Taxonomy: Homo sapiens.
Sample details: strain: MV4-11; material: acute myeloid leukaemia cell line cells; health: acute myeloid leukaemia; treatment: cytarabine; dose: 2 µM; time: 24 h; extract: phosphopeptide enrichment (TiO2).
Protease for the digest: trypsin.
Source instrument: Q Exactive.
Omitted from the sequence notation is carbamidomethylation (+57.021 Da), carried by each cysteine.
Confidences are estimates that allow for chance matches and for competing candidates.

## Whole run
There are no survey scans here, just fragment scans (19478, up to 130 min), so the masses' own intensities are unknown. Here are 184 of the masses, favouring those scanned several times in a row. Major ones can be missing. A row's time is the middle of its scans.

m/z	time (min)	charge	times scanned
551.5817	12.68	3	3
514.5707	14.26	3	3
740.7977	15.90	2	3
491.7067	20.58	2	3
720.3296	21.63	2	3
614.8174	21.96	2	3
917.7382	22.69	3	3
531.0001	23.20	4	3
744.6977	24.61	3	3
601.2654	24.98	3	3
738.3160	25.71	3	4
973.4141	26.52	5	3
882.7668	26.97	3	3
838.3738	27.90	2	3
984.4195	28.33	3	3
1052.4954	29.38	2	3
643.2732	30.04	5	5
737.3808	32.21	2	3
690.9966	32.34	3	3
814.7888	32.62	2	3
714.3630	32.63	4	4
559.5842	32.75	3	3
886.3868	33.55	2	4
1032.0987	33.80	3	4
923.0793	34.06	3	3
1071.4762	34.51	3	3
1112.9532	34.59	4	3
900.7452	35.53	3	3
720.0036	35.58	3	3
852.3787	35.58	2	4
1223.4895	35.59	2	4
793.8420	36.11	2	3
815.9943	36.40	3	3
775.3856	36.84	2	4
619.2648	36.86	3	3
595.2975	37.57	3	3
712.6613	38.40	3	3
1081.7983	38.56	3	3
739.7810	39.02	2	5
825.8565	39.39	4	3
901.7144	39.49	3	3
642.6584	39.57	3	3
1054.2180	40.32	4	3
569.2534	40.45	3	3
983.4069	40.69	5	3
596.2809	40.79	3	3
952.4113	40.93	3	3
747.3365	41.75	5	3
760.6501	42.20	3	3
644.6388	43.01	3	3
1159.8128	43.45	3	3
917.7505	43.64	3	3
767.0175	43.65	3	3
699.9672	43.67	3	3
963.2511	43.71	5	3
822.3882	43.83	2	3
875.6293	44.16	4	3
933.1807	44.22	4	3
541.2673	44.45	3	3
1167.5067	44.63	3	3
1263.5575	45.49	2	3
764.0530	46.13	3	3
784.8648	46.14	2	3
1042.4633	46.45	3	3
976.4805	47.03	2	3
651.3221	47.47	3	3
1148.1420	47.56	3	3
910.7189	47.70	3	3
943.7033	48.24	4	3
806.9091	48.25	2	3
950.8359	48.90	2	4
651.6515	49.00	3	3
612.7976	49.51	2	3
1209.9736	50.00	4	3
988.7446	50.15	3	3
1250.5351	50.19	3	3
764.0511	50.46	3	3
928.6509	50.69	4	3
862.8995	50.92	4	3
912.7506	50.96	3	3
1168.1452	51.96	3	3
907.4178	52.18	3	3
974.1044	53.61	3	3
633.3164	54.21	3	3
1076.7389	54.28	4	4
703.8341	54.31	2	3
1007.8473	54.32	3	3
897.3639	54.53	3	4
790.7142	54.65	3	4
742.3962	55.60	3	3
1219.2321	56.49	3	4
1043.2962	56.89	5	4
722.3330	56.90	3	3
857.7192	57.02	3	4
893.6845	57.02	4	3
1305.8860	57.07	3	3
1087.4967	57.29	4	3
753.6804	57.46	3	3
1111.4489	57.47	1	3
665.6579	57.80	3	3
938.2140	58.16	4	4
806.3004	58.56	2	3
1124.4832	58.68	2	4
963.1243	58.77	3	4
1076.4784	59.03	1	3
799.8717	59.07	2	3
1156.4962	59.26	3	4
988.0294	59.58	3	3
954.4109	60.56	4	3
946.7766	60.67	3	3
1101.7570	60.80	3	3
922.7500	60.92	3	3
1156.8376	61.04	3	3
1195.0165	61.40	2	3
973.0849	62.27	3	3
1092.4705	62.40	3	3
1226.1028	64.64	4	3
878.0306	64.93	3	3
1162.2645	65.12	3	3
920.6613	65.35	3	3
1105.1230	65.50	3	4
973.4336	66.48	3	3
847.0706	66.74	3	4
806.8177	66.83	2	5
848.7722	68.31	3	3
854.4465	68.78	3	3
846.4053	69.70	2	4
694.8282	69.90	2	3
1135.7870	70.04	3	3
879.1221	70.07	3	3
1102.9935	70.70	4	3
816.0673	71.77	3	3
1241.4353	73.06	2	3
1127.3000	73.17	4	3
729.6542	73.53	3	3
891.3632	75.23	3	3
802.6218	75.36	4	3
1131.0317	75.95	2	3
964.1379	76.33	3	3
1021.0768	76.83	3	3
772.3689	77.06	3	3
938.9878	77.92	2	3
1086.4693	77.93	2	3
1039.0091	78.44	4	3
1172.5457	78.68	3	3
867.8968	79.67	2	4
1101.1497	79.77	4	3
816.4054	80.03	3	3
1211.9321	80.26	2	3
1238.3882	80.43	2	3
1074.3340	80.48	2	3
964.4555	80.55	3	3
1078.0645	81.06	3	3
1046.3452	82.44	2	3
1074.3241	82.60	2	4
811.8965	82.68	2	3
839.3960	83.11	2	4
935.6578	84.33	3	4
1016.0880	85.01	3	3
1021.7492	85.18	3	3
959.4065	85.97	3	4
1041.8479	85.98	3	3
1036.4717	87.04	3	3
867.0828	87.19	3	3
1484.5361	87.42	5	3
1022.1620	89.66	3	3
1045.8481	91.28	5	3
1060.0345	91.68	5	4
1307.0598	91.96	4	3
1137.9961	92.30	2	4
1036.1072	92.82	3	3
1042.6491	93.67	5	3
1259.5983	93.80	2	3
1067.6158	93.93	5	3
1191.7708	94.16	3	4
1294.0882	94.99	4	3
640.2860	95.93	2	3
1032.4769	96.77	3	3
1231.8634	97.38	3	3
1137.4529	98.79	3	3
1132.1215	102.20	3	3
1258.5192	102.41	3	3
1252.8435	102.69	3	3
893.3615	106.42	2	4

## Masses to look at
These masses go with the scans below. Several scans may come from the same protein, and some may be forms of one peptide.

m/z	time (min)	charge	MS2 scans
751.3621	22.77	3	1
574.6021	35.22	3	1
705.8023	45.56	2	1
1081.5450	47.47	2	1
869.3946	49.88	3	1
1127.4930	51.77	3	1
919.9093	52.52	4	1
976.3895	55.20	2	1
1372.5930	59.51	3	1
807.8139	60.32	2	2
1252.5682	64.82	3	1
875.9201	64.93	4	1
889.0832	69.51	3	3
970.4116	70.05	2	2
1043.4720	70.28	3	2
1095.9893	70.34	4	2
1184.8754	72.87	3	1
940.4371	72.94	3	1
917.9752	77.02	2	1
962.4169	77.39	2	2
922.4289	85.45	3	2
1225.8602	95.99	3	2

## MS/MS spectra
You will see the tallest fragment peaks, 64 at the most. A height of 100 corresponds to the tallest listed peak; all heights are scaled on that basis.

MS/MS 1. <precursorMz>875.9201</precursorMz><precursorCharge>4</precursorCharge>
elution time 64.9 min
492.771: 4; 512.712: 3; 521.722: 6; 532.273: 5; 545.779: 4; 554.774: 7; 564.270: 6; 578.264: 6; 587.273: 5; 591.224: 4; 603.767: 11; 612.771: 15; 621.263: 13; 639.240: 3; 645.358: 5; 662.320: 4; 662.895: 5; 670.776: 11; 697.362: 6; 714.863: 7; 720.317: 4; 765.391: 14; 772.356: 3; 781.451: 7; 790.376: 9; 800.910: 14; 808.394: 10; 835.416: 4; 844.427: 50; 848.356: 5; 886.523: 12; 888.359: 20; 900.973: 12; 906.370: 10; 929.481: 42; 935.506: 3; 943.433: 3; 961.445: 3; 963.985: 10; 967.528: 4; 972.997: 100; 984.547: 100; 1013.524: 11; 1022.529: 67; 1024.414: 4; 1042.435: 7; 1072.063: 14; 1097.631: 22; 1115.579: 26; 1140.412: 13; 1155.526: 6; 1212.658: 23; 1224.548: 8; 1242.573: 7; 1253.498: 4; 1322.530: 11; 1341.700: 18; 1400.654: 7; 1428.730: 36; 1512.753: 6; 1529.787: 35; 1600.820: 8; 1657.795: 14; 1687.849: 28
Candidate sequences:
1. EVS(ph)SRPST(ph)PGLSVVSGISATSEDIPNKIEDLR, probability 0.30
2. EVSS(ph)RPST(ph)PGLSVVSGISATSEDIPNKIEDLR, probability 0.25
3. EVSSRPS(ph)T(ph)PGLSVVSGISATSEDIPNKIEDLR, probability 0.15
4. EVS(ph)SRPS(ph)TPGLSVVSGISATSEDIPNKIEDLR, probability 0.10
5. something else, probability 0.20
Protein: GTPase-activating protein and VPS9 domain-containing protein 1 (GAPVD1, Q14C86), if the peptide is right
Fragment matches for the first candidate: 532.27 [y4]; 645.36 [y5]; 984.55 [y8]; 492.77 [y8²⁺]; 1097.63 [y9]; 1212.66 [y10]; 1341.70 [y11]; 1428.73 [y12]; 714.86 [y12²⁺]; 1529.79 [y13]; 765.39 [y13²⁺]; 1600.82 [y14]; 800.91 [y14²⁺]; 1687.85 [y15]; 844.43 [y15²⁺]; 900.97 [y16²⁺]; 929.48 [y17²⁺]; 973.00 [y18²⁺]; 1022.53 [y19²⁺]; 1072.06 [y20²⁺]; 1115.58 [y21²⁺]; 967.53 [y8-NH3]; 1512.75 [y13-NH3]; 835.42 [y15-H2O²⁺]; 963.99 [y18-H2O²⁺]; 1013.52 [y19-H2O²⁺]; 906.37 [b8-H3PO4]; 1140.41 [b10-H2O]; 1253.50 [b11-H2O]; 587.27 [b11-H3PO4²⁺]

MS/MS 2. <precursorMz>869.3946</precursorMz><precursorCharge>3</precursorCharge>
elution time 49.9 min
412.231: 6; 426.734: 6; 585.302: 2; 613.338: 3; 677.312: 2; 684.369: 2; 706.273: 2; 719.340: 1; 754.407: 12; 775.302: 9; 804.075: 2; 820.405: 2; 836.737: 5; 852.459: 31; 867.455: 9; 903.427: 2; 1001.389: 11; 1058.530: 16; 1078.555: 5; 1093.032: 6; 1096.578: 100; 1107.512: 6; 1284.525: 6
Candidate sequences:
1. KPS(ph)PSES(ph)PEPWKPFPAVSPEPR, probability 0.85
2. KPS(ph)PS(ph)ESPEPWKPFPAVSPEPR, probability 0.05
Protein: Chromosome alignment-maintaining phosphoprotein 1 (CHAMP1, Q96JM3)
Fragment matches for the first candidate: 585.30 [y5]; 684.37 [y6]; 852.46 [y8]; 426.73 [y8²⁺]; 1096.58 [y10]; 754.41 [y13²⁺]; 867.46 [y15²⁺]; 1107.51 [y19²⁺]; 1058.53 [y19-H3PO4²⁺]; 775.30 [b7-H3PO4]; 1284.53 [b11-H3PO4]; 836.74 [p-H3PO4³⁺]

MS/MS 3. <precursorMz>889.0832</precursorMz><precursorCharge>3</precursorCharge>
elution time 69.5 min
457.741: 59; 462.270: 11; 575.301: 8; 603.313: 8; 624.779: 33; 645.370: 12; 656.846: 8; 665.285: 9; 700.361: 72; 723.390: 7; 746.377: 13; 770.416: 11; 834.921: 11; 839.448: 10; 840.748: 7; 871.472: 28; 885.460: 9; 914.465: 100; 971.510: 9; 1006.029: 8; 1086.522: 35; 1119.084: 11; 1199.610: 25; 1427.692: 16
Candidate sequences:
1. SSSS(ph)PELQTLQDILGDPGDKADVGR, probability 0.55
2. SS(ph)SSPELQTLQDILGDPGDKADVGR, probability 0.15
3. SSS(ph)SPELQTLQDILGDPGDKADVGR, probability 0.10
4. S(ph)SSSPELQTLQDILGDPGDKADVGR, probability 0.10
Protein: Tuberin (TSC2, P49815)
Fragment matches for the first candidate: 645.37 [y6]; 914.47 [y9]; 457.74 [y9²⁺]; 1086.52 [y11]; 1199.61 [y12]; 656.85 [y13²⁺]; 1427.69 [y14]; 834.92 [y16²⁺]; 885.46 [y17²⁺]; 1006.03 [y19²⁺]; 1119.08 [y21²⁺]

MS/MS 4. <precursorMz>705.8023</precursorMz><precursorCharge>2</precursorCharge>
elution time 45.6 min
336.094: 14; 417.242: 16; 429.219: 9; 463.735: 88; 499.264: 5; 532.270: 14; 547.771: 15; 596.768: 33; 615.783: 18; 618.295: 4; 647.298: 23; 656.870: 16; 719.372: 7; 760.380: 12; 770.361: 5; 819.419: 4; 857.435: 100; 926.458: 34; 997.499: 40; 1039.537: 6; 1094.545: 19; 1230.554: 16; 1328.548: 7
Candidate sequences:
1. MSPAS(ph)PIDDIER, probability 0.99
Protein: ELL-associated factor 2 (EAF2, Q96CJ1)
Fragment matches: 417.24 [y3]; 532.27 [y4]; 647.30 [y5]; 760.38 [y6]; 857.44 [y7]; 429.22 [y7²⁺]; 596.77 [y10²⁺]; 926.46 [y8-H3PO4]; 463.74 [y8-H3PO4²⁺]; 997.50 [y9-H3PO4]; 1094.55 [y10-H3PO4]; 547.77 [y10-H3PO4²⁺]; 336.09 [internal PAS(ph)]

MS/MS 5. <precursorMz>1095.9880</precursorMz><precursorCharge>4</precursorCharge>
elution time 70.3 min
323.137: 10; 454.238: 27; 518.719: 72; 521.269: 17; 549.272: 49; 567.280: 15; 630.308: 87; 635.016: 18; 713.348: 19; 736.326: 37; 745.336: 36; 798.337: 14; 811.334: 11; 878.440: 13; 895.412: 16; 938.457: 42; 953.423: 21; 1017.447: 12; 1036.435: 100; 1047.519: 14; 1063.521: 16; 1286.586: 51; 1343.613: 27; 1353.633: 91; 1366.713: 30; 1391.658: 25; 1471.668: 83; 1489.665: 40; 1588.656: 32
Candidate sequences:
1. FATSLPHFPGCAGPTEDELSLPEGPSVPS(ph)SSLPQT(ph)PEQEK, probability 0.35
2. FATSLPHFPGCAGPTEDELSLPEGPSVPSS(ph)SLPQT(ph)PEQEK, probability 0.20
3. FATSLPHFPGCAGPTEDELSLPEGPSVPSSS(ph)LPQT(ph)PEQEK, probability 0.05
4. something else, probability 0.40
Protein: WD repeat-containing protein 62 (WDR62, O43379), if the peptide is right
Fragment matches for the first candidate: 630.31 [y5]; 811.33 [y6]; 1036.44 [y8]; 518.72 [y8²⁺]; 1286.59 [b12]; 1343.61 [b13]; 713.35 [y6-H3PO4]; 938.46 [y8-H3PO4]; 1489.67 [y13-H3PO4]; 745.34 [y13-H3PO4²⁺]; 567.28 [internal PEGPSV]

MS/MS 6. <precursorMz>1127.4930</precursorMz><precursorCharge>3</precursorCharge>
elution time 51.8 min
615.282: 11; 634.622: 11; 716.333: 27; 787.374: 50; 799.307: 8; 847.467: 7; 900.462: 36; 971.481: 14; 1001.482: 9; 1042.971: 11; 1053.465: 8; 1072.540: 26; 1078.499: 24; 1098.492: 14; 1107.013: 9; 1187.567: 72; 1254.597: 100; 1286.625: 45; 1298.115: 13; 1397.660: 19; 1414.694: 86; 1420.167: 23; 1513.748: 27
Candidate sequences:
1. DISEGGESPVVQS(ph)DEEEVQVDTALATSHTDR, probability 0.85
2. something else, probability 0.15
Protein: Dysbindin (DTNBP1, Q96EV8)
Fragment matches: 615.28 [y5]; 716.33 [y6]; 787.37 [y7]; 900.46 [y8]; 971.48 [y9]; 1072.54 [y10]; 1187.57 [y11]; 1286.63 [y12]; 1414.69 [y13]; 1513.75 [y14]; 1397.66 [y13-NH3]; 1042.97 [y19-H3PO4²⁺]; 1107.01 [y20-H3PO4²⁺]; 1254.60 [y23-H3PO4²⁺]; 1298.12 [y24-H3PO4²⁺]

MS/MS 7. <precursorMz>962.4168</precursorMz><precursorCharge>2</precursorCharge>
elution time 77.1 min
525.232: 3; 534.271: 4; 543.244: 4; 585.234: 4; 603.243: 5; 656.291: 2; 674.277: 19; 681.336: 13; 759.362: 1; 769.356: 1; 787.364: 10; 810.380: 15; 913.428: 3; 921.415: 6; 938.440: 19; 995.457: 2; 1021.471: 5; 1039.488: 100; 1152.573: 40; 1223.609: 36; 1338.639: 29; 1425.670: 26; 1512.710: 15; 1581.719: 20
Candidate sequences:
1. MLS(ph)SSDAITQEFMDLR, probability 0.85
2. MLSS(ph)SDAITQEFMDLR, probability 0.10
Protein: Microtubule-actin cross-linking factor 1, isoforms 1/2/3/4/5 (MACF1, Q9UPN3)
Fragment matches for the first candidate: 534.27 [y4]; 681.34 [y5]; 810.38 [y6]; 938.44 [y7]; 1039.49 [y8]; 1152.57 [y9]; 1223.61 [y10]; 1338.64 [y11]; 1425.67 [y12]; 1512.71 [y13]; 921.42 [y7-NH3]; 1021.47 [y8-H2O]; 1581.72 [y14-H3PO4]; 603.24 [b6-H3PO4]; 674.28 [b7-H3PO4]; 787.36 [b8-H3PO4]; 913.43 [p-H3PO4²⁺]

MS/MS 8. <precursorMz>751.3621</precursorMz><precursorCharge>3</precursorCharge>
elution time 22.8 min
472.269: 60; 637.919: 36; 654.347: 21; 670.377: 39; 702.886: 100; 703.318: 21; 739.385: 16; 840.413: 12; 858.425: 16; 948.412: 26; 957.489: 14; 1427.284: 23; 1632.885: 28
Candidate sequences:
1. SSEPVKETVQTTQS(ph)PTPVEK, probability 0.85
2. something else, probability 0.15
Protein: SR-related and CTD-associated factor 8 (SCAF8, Q9UPN6)
Fragment matches: 472.27 [y4]; 670.38 [y6]; 858.43 [b8]; 957.49 [b9]; 739.39 [y7-H3PO4]; 948.41 [y8-NH3]; 840.41 [b8-H2O]

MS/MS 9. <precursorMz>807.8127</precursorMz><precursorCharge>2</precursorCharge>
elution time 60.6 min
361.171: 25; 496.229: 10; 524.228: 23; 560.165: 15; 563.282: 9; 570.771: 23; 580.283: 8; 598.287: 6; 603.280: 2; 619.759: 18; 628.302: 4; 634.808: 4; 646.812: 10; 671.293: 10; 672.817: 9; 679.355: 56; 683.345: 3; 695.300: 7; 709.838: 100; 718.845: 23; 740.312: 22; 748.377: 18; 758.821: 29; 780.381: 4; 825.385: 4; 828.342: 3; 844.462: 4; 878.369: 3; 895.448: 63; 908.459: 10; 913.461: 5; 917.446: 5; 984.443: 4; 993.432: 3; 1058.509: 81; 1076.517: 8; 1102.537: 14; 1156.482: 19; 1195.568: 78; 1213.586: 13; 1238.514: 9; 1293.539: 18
Candidate sequences:
1. GS(ph)PHYFS(ph)PFRPY, probability 0.99
Protein: Serine/arginine-rich splicing factor 9 (SRSF9, Q13242)
Fragment matches: 679.36 [y5]; 993.43 [y7]; 1156.48 [y8]; 1293.54 [y9]; 748.38 [y6-H3PO4]; 828.34 [y6-H2O]; 895.45 [y7-H3PO4]; 1058.51 [y8-H3PO4]; 1195.57 [y9-H3PO4]; 598.29 [y9-H3PO4²⁺]; 646.81 [y10-H3PO4²⁺]; 524.23 [b5-H3PO4]; 671.29 [b6-H3PO4]; 1238.51 [b10-H3PO4]; 619.76 [b10-H3PO4²⁺]; 758.82 [p-H3PO4²⁺]

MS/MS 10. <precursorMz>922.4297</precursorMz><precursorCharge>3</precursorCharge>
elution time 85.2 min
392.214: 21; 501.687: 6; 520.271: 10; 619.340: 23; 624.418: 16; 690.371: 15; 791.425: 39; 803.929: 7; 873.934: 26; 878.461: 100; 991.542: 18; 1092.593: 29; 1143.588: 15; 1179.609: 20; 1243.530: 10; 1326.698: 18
Candidate sequences:
1. ENENSS(ph)PVAGAFGVFSTISTAVQSTGK, probability 0.70
2. ENENS(ph)SPVAGAFGVFSTISTAVQSTGK, probability 0.20
Protein: Protein FAM114A2 (FAM114A2, Q9NRY5)
Fragment matches for the first candidate: 392.21 [y4]; 520.27 [y5]; 619.34 [y6]; 690.37 [y7]; 791.43 [y8]; 878.46 [y9]; 991.54 [y10]; 1092.59 [y11]; 1179.61 [y12]; 1326.70 [y13]

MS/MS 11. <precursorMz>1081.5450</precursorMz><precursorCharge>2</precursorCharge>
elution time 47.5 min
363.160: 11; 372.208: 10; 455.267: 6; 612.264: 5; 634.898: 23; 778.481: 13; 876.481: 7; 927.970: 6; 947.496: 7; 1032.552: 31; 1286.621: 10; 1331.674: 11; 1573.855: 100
Candidate sequences:
1. NFTKPQDGDVIAPLIT(ph)PQK, probability 0.90
Protein: Deoxynucleoside triphosphate triphosphohydrolase SAMHD1 (SAMHD1, Q9Y3Z3)
Fragment matches: 947.50 [y8]; 1331.67 [y12]; 363.16 [b3]; 1286.62 [b12]; 455.27 [y4-H3PO4]; 778.48 [y7-H3PO4]; 1573.86 [y15-H3PO4]; 1032.55 [p-H3PO4²⁺]; 612.26 [internal PQDGDV]

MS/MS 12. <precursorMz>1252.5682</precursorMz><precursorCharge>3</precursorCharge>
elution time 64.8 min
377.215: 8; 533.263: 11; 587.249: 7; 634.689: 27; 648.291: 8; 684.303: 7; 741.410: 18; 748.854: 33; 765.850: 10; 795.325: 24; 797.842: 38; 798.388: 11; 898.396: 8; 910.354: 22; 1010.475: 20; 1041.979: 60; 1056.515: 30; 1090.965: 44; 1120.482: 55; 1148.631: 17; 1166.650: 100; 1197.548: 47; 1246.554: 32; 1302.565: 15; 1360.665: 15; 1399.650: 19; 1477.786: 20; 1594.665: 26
Candidate sequences:
1. LAALKDEPQTVPDVPSFGES(ph)PPLS(ph)PIDM(ox)DTQER, probability 0.55
2. LAALKDEPQTVPDVPS(ph)FGESPPLS(ph)PIDM(ox)DTQER, probability 0.35
Protein: Transcription factor JunD (JUND, P17535)
Fragment matches for the first candidate: 533.26 [y4]; 648.29 [y5]; 795.33 [y6]; 910.35 [y7]; 1120.48 [y9]; 1594.67 [y13]; 797.84 [y13²⁺]; 741.41 [b7]; 1166.65 [b11]; 1477.79 [b14]; 1399.65 [y12-H3PO4]; 748.85 [y13-H3PO4²⁺]; 1090.97 [y19-H3PO4²⁺]; 1148.63 [b11-H2O]; 1246.55 [p-H2O³⁺]

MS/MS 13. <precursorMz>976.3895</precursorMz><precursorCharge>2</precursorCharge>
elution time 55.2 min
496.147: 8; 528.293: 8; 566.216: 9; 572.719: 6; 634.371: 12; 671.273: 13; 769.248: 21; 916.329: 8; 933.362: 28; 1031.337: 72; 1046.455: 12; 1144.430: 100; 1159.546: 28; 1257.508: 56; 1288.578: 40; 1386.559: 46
Candidate sequences:
1. RGS(ph)DASDFDLLETQSAC, probability 0.50
2. RGSDAS(ph)DFDLLETQSAC, probability 0.35
Protein: Microtubule-actin cross-linking factor 1, isoforms 1/2/3/4/5 (MACF1, Q9UPN3)
Fragment matches for the first candidate: 566.22 [y5]; 496.15 [b4]; 769.25 [b7]; 916.33 [b8]; 1031.34 [b9]; 1144.43 [b10]; 572.72 [b10²⁺]; 1257.51 [b11]; 1386.56 [b12]; 671.27 [b7-H3PO4]; 933.36 [b9-H3PO4]; 1046.46 [b10-H3PO4]; 1159.55 [b11-H3PO4]; 1288.58 [b12-H3PO4]

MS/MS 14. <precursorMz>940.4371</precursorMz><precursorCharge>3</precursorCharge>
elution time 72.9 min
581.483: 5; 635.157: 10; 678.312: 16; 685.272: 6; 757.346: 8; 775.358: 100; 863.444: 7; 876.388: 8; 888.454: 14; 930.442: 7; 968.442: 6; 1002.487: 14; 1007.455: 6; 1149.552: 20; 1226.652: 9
Candidate sequences:
1. YHFSNLVS(ph)PTNLSQFNLPGPSMMR isolated at M+2, probability 0.60
2. YHFS(ph)NLVSPTNLSQFNLPGPSMMR isolated at M+2, probability 0.15
3. YHFSNLVSPTNLS(ph)QFNLPGPSMMR isolated at M+2, probability 0.05
4. something else, probability 0.20
Protein: Neuron navigator 3 (NAV3, Q8IVL0)
Fragment matches for the first candidate: 678.31 [y6]; 775.36 [y7]; 888.45 [y8]; 1002.49 [y9]; 1149.55 [y10]; 757.35 [y7-H2O]; 930.44 [b8-H3PO4]

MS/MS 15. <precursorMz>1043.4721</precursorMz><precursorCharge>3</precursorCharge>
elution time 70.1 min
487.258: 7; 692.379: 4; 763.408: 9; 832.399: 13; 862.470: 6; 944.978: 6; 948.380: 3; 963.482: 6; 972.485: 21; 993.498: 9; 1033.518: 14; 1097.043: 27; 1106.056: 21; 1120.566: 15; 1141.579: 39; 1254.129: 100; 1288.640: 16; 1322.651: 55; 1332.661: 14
Candidate sequences:
1. S(ph)LSSS(ph)PQAQPPRPAELSDEEVAELFQR, probability 0.40
2. SLS(ph)SS(ph)PQAQPPRPAELSDEEVAELFQR, probability 0.25
3. SLSS(ph)S(ph)PQAQPPRPAELSDEEVAELFQR, probability 0.20
4. something else, probability 0.15
Protein: GRIP1-associated protein 1 (GRIPAP1, Q4V328)
Fragment matches for the first candidate: 692.38 [y5]; 763.41 [y6]; 862.47 [y7]; 1120.57 [y9]; 944.98 [y16²⁺]; 993.50 [y17²⁺]; 1106.06 [y19²⁺]; 1141.58 [y20²⁺]; 1254.13 [y22²⁺]; 487.26 [y8-H2O²⁺]; 1033.52 [y18-NH3²⁺]; 1097.04 [y19-H2O²⁺]; 1288.64 [y23-H3PO4²⁺]; 948.38 [b9-H3PO4]

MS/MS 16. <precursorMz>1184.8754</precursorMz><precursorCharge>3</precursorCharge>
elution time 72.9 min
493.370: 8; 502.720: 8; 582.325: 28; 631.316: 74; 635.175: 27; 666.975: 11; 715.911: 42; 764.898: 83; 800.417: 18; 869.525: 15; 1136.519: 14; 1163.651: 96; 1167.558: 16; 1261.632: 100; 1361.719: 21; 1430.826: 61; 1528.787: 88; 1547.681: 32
Candidate sequences: unknown

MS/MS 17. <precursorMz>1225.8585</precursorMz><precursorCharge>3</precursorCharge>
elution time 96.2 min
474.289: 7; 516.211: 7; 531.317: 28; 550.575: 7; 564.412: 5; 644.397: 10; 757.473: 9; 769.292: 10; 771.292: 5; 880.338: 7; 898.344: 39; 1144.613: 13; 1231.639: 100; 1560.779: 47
Candidate sequences:
1. ALENGDADEPSFS(ph)DPEDFVDDVSEEELLGDVLK, probability 0.35
2. ALENGDADEPS(ph)FSDPEDFVDDVSEEELLGDVLK, probability 0.25
3. something else, probability 0.40
Protein: Eukaryotic translation initiation factor 3 subunit B (EIF3B, P55884), if the peptide is right
Fragment matches for the first candidate: 474.29 [y4]; 531.32 [y5]; 644.40 [y6]; 757.47 [y7]; 1144.61 [y10]; 1231.64 [y11]; 1560.78 [y14]; 769.29 [b8-NH3]; 898.34 [b9-NH3]

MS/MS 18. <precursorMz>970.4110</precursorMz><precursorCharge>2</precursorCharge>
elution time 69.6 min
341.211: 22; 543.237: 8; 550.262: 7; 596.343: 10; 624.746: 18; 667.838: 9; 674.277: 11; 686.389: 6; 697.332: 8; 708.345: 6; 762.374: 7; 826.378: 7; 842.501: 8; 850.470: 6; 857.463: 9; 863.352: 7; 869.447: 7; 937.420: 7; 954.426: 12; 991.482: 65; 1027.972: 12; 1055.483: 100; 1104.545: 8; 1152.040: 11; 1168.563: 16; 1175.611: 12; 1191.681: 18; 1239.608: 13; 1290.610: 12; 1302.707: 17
Candidate sequences:
1. MLSS(ph)SDAITQEFM(ox)DLR, probability 0.35
2. MLS(ph)SSDAITQEFM(ox)DLR, probability 0.30
3. MLSSS(ph)DAITQEFM(ox)DLR, probability 0.25
Protein: Microtubule-actin cross-linking factor 1, isoforms 1/2/3/4/5 (MACF1, Q9UPN3)
Fragment matches for the first candidate: 550.26 [y4]; 697.33 [y5]; 826.38 [y6]; 954.43 [y7]; 1055.48 [y8]; 1168.56 [y9]; 1239.61 [y10]; 762.37 [y6-CH4SO]; 937.42 [y7-NH3]; 991.48 [y8-CH4SO]; 674.28 [b7-H3PO4]

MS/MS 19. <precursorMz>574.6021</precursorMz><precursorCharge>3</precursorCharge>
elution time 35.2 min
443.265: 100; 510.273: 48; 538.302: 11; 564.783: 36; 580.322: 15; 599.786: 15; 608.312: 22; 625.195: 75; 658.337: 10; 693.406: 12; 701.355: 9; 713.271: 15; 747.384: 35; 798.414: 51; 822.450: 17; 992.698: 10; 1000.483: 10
Candidate sequences:
1. EYVNVS(ph)QELHPGAAK, probability 0.80
2. EY(ph)VNVSQELHPGAAK, probability 0.10
Protein: Linker for activation of T-cells family member 1 (LAT, O43561)
Fragment matches for the first candidate: 443.27 [y5]; 580.32 [y6]; 693.41 [y7]; 822.45 [y8]; 510.27 [y10-H3PO4²⁺]; 599.79 [y11-H2O²⁺]

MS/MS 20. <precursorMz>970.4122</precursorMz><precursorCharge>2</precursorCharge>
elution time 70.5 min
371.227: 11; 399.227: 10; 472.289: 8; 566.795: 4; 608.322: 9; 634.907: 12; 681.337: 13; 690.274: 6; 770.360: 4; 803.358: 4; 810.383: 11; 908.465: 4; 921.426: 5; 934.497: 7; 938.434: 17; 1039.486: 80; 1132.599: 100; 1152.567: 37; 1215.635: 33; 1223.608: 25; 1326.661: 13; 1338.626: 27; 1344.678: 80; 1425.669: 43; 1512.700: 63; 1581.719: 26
Against scan 7, this peptide measures about 15.99 Da heavier. Shared peaks include scan 7's y6, y7, y8, y9, y10, y11, y12 and y13.
Candidate sequences:
1. M(ox)LS(ph)SSDAITQEFMDLR, probability 0.85
2. M(ox)LSS(ph)SDAITQEFMDLR, probability 0.15
Protein: Microtubule-actin cross-linking factor 1, isoforms 1/2/3/4/5 (MACF1, Q9UPN3)
Fragment matches for the first candidate: 681.34 [y5]; 810.38 [y6]; 938.43 [y7]; 1039.49 [y8]; 1152.57 [y9]; 1223.61 [y10]; 1338.63 [y11]; 1425.67 [y12]; 1512.70 [y13]; 1581.72 [y14-H3PO4]; 690.27 [b7-H3PO4]; 803.36 [b8-H3PO4]; 921.43 [p-H3PO4²⁺]

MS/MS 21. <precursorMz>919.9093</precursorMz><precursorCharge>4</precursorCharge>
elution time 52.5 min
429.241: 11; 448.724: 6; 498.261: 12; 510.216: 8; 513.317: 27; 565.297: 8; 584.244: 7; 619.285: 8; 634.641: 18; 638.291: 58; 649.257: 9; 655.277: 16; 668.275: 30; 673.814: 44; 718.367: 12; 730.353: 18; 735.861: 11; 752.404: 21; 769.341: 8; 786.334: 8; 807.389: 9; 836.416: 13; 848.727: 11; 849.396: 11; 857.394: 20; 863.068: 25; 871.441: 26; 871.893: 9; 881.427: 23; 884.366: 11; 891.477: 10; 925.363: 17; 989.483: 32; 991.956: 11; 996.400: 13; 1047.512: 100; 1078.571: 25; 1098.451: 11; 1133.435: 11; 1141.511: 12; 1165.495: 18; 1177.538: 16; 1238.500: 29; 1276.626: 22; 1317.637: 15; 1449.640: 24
Candidate sequences: no peptide assigned

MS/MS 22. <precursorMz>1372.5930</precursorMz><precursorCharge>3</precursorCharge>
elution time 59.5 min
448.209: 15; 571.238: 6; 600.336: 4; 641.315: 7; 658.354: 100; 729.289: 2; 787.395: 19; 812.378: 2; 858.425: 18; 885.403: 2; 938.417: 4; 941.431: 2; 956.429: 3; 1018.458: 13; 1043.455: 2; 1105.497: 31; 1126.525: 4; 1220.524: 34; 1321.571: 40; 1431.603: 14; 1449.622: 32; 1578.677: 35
Candidate sequences:
1. NLSPSQEEAGLEDGVSGEIS(ph)DTELEQTDSCAEPLSEGR, probability 0.35
2. NLSPSQEEAGLEDGVS(ph)GEISDTELEQTDSCAEPLSEGR, probability 0.30
3. NLSPSQEEAGLEDGVSGEISDT(ph)ELEQTDSCAEPLSEGR, probability 0.20
4. something else, probability 0.15
Protein: Poly(A)-specific ribonuclease PARN (PARN, O95453)
Fragment matches for the first candidate: 448.21 [y4]; 658.35 [y6]; 787.40 [y7]; 858.43 [y8]; 1018.46 [y9]; 1105.50 [y10]; 1220.52 [y11]; 1321.57 [y12]; 1449.62 [y13]; 1578.68 [y14]; 885.40 [b8]; 956.43 [b9]; 1126.53 [b11]; 641.32 [y6-NH3]; 1431.60 [y13-H2O]; 938.42 [b9-H2O]; 571.24 [internal PSQEE]

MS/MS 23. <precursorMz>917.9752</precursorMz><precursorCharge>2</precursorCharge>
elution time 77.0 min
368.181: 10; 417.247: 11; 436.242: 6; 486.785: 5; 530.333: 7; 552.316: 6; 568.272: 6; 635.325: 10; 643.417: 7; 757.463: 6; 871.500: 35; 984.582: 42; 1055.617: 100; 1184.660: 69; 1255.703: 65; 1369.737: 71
Candidate sequences:
1. LAS(ph)LNAEALNNLLLER isolated at M+1, probability 0.90
Fragment matches: 417.25 [y3]; 530.33 [y4]; 643.42 [y5]; 757.46 [y6]; 871.50 [y7]; 984.58 [y8]; 1055.62 [y9]; 1184.66 [y10]; 1255.70 [y11]; 1369.74 [y12]; 552.32 [b6-H3PO4]

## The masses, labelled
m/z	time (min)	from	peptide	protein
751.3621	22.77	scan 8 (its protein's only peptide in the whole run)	SSEPVKETVQTTQS(ph)PTPVEK	SCAF8 (rests on one peptide)
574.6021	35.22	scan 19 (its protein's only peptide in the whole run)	EYVNVS(ph)QELHPGAAK (site uncertain)	LAT (rests on one peptide)
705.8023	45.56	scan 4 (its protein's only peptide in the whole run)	MSPAS(ph)PIDDIER	EAF2 (rests on one peptide)
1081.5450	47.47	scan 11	NFTKPQDGDVIAPLIT(ph)PQK	SAMHD1
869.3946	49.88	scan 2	KPS(ph)PSES(ph)PEPWKPFPAVSPEPR (site uncertain)	CHAMP1
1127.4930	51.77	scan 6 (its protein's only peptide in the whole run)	DISEGGESPVVQS(ph)DEEEVQVDTALATSHTDR	DTNBP1 (rests on one peptide)
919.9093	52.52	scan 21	no label	-
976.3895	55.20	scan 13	RGS(ph)DASDFDLLETQSAC (site uncertain)	MACF1
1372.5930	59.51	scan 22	NLSPSQEEAGLEDGVSGEIS(ph)DTELEQTDSCAEPLSEGR (site uncertain)	PARN
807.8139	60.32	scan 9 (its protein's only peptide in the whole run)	GS(ph)PHYFS(ph)PFRPY	SRSF9 (rests on one peptide)
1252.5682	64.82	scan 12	LAALKDEPQTVPDVPSFGES(ph)PPLS(ph)PIDM(ox)DTQER (site uncertain)	JUND
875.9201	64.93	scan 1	EVS(ph)SRPST(ph)PGLSVVSGISATSEDIPNKIEDLR (only a guess)	GAPVD1, if the peptide is right
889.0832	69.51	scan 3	SSSS(ph)PELQTLQDILGDPGDKADVGR (site uncertain)	TSC2
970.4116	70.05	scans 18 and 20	M(ox)LS(ph)SSDAITQEFMDLR (site uncertain)	MACF1
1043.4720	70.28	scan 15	S(ph)LSSS(ph)PQAQPPRPAELSDEEVAELFQR (site uncertain)	GRIPAP1
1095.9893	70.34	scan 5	FATSLPHFPGCAGPTEDELSLPEGPSVPS(ph)SSLPQT(ph)PEQEK (only a guess)	WDR62, if the peptide is right
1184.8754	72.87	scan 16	no label	-
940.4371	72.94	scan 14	YHFSNLVS(ph)PTNLSQFNLPGPSMMR isolated at M+2 (site uncertain)	NAV3
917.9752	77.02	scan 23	LAS(ph)LNAEALNNLLLER isolated at M+1	-
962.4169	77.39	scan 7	MLS(ph)SSDAITQEFMDLR (site uncertain)	MACF1
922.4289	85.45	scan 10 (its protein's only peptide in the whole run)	ENENSS(ph)PVAGAFGVFSTISTAVQSTGK (site uncertain)	FAM114A2 (rests on one peptide)
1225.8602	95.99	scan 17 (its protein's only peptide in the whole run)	ALENGDADEPSFS(ph)DPEDFVDDVSEEELLGDVLK (only a guess)	EIF3B, if the peptide is right (rests on one peptide)

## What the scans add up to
- Scans 7, 13, 18 and 20: 2 peptides of Microtubule-actin cross-linking factor 1, isoforms 1/2/3/4/5 (MACF1, Q9UPN3). These scans cover residues 1374-1389 and 7328-7344 of its 7388 residues.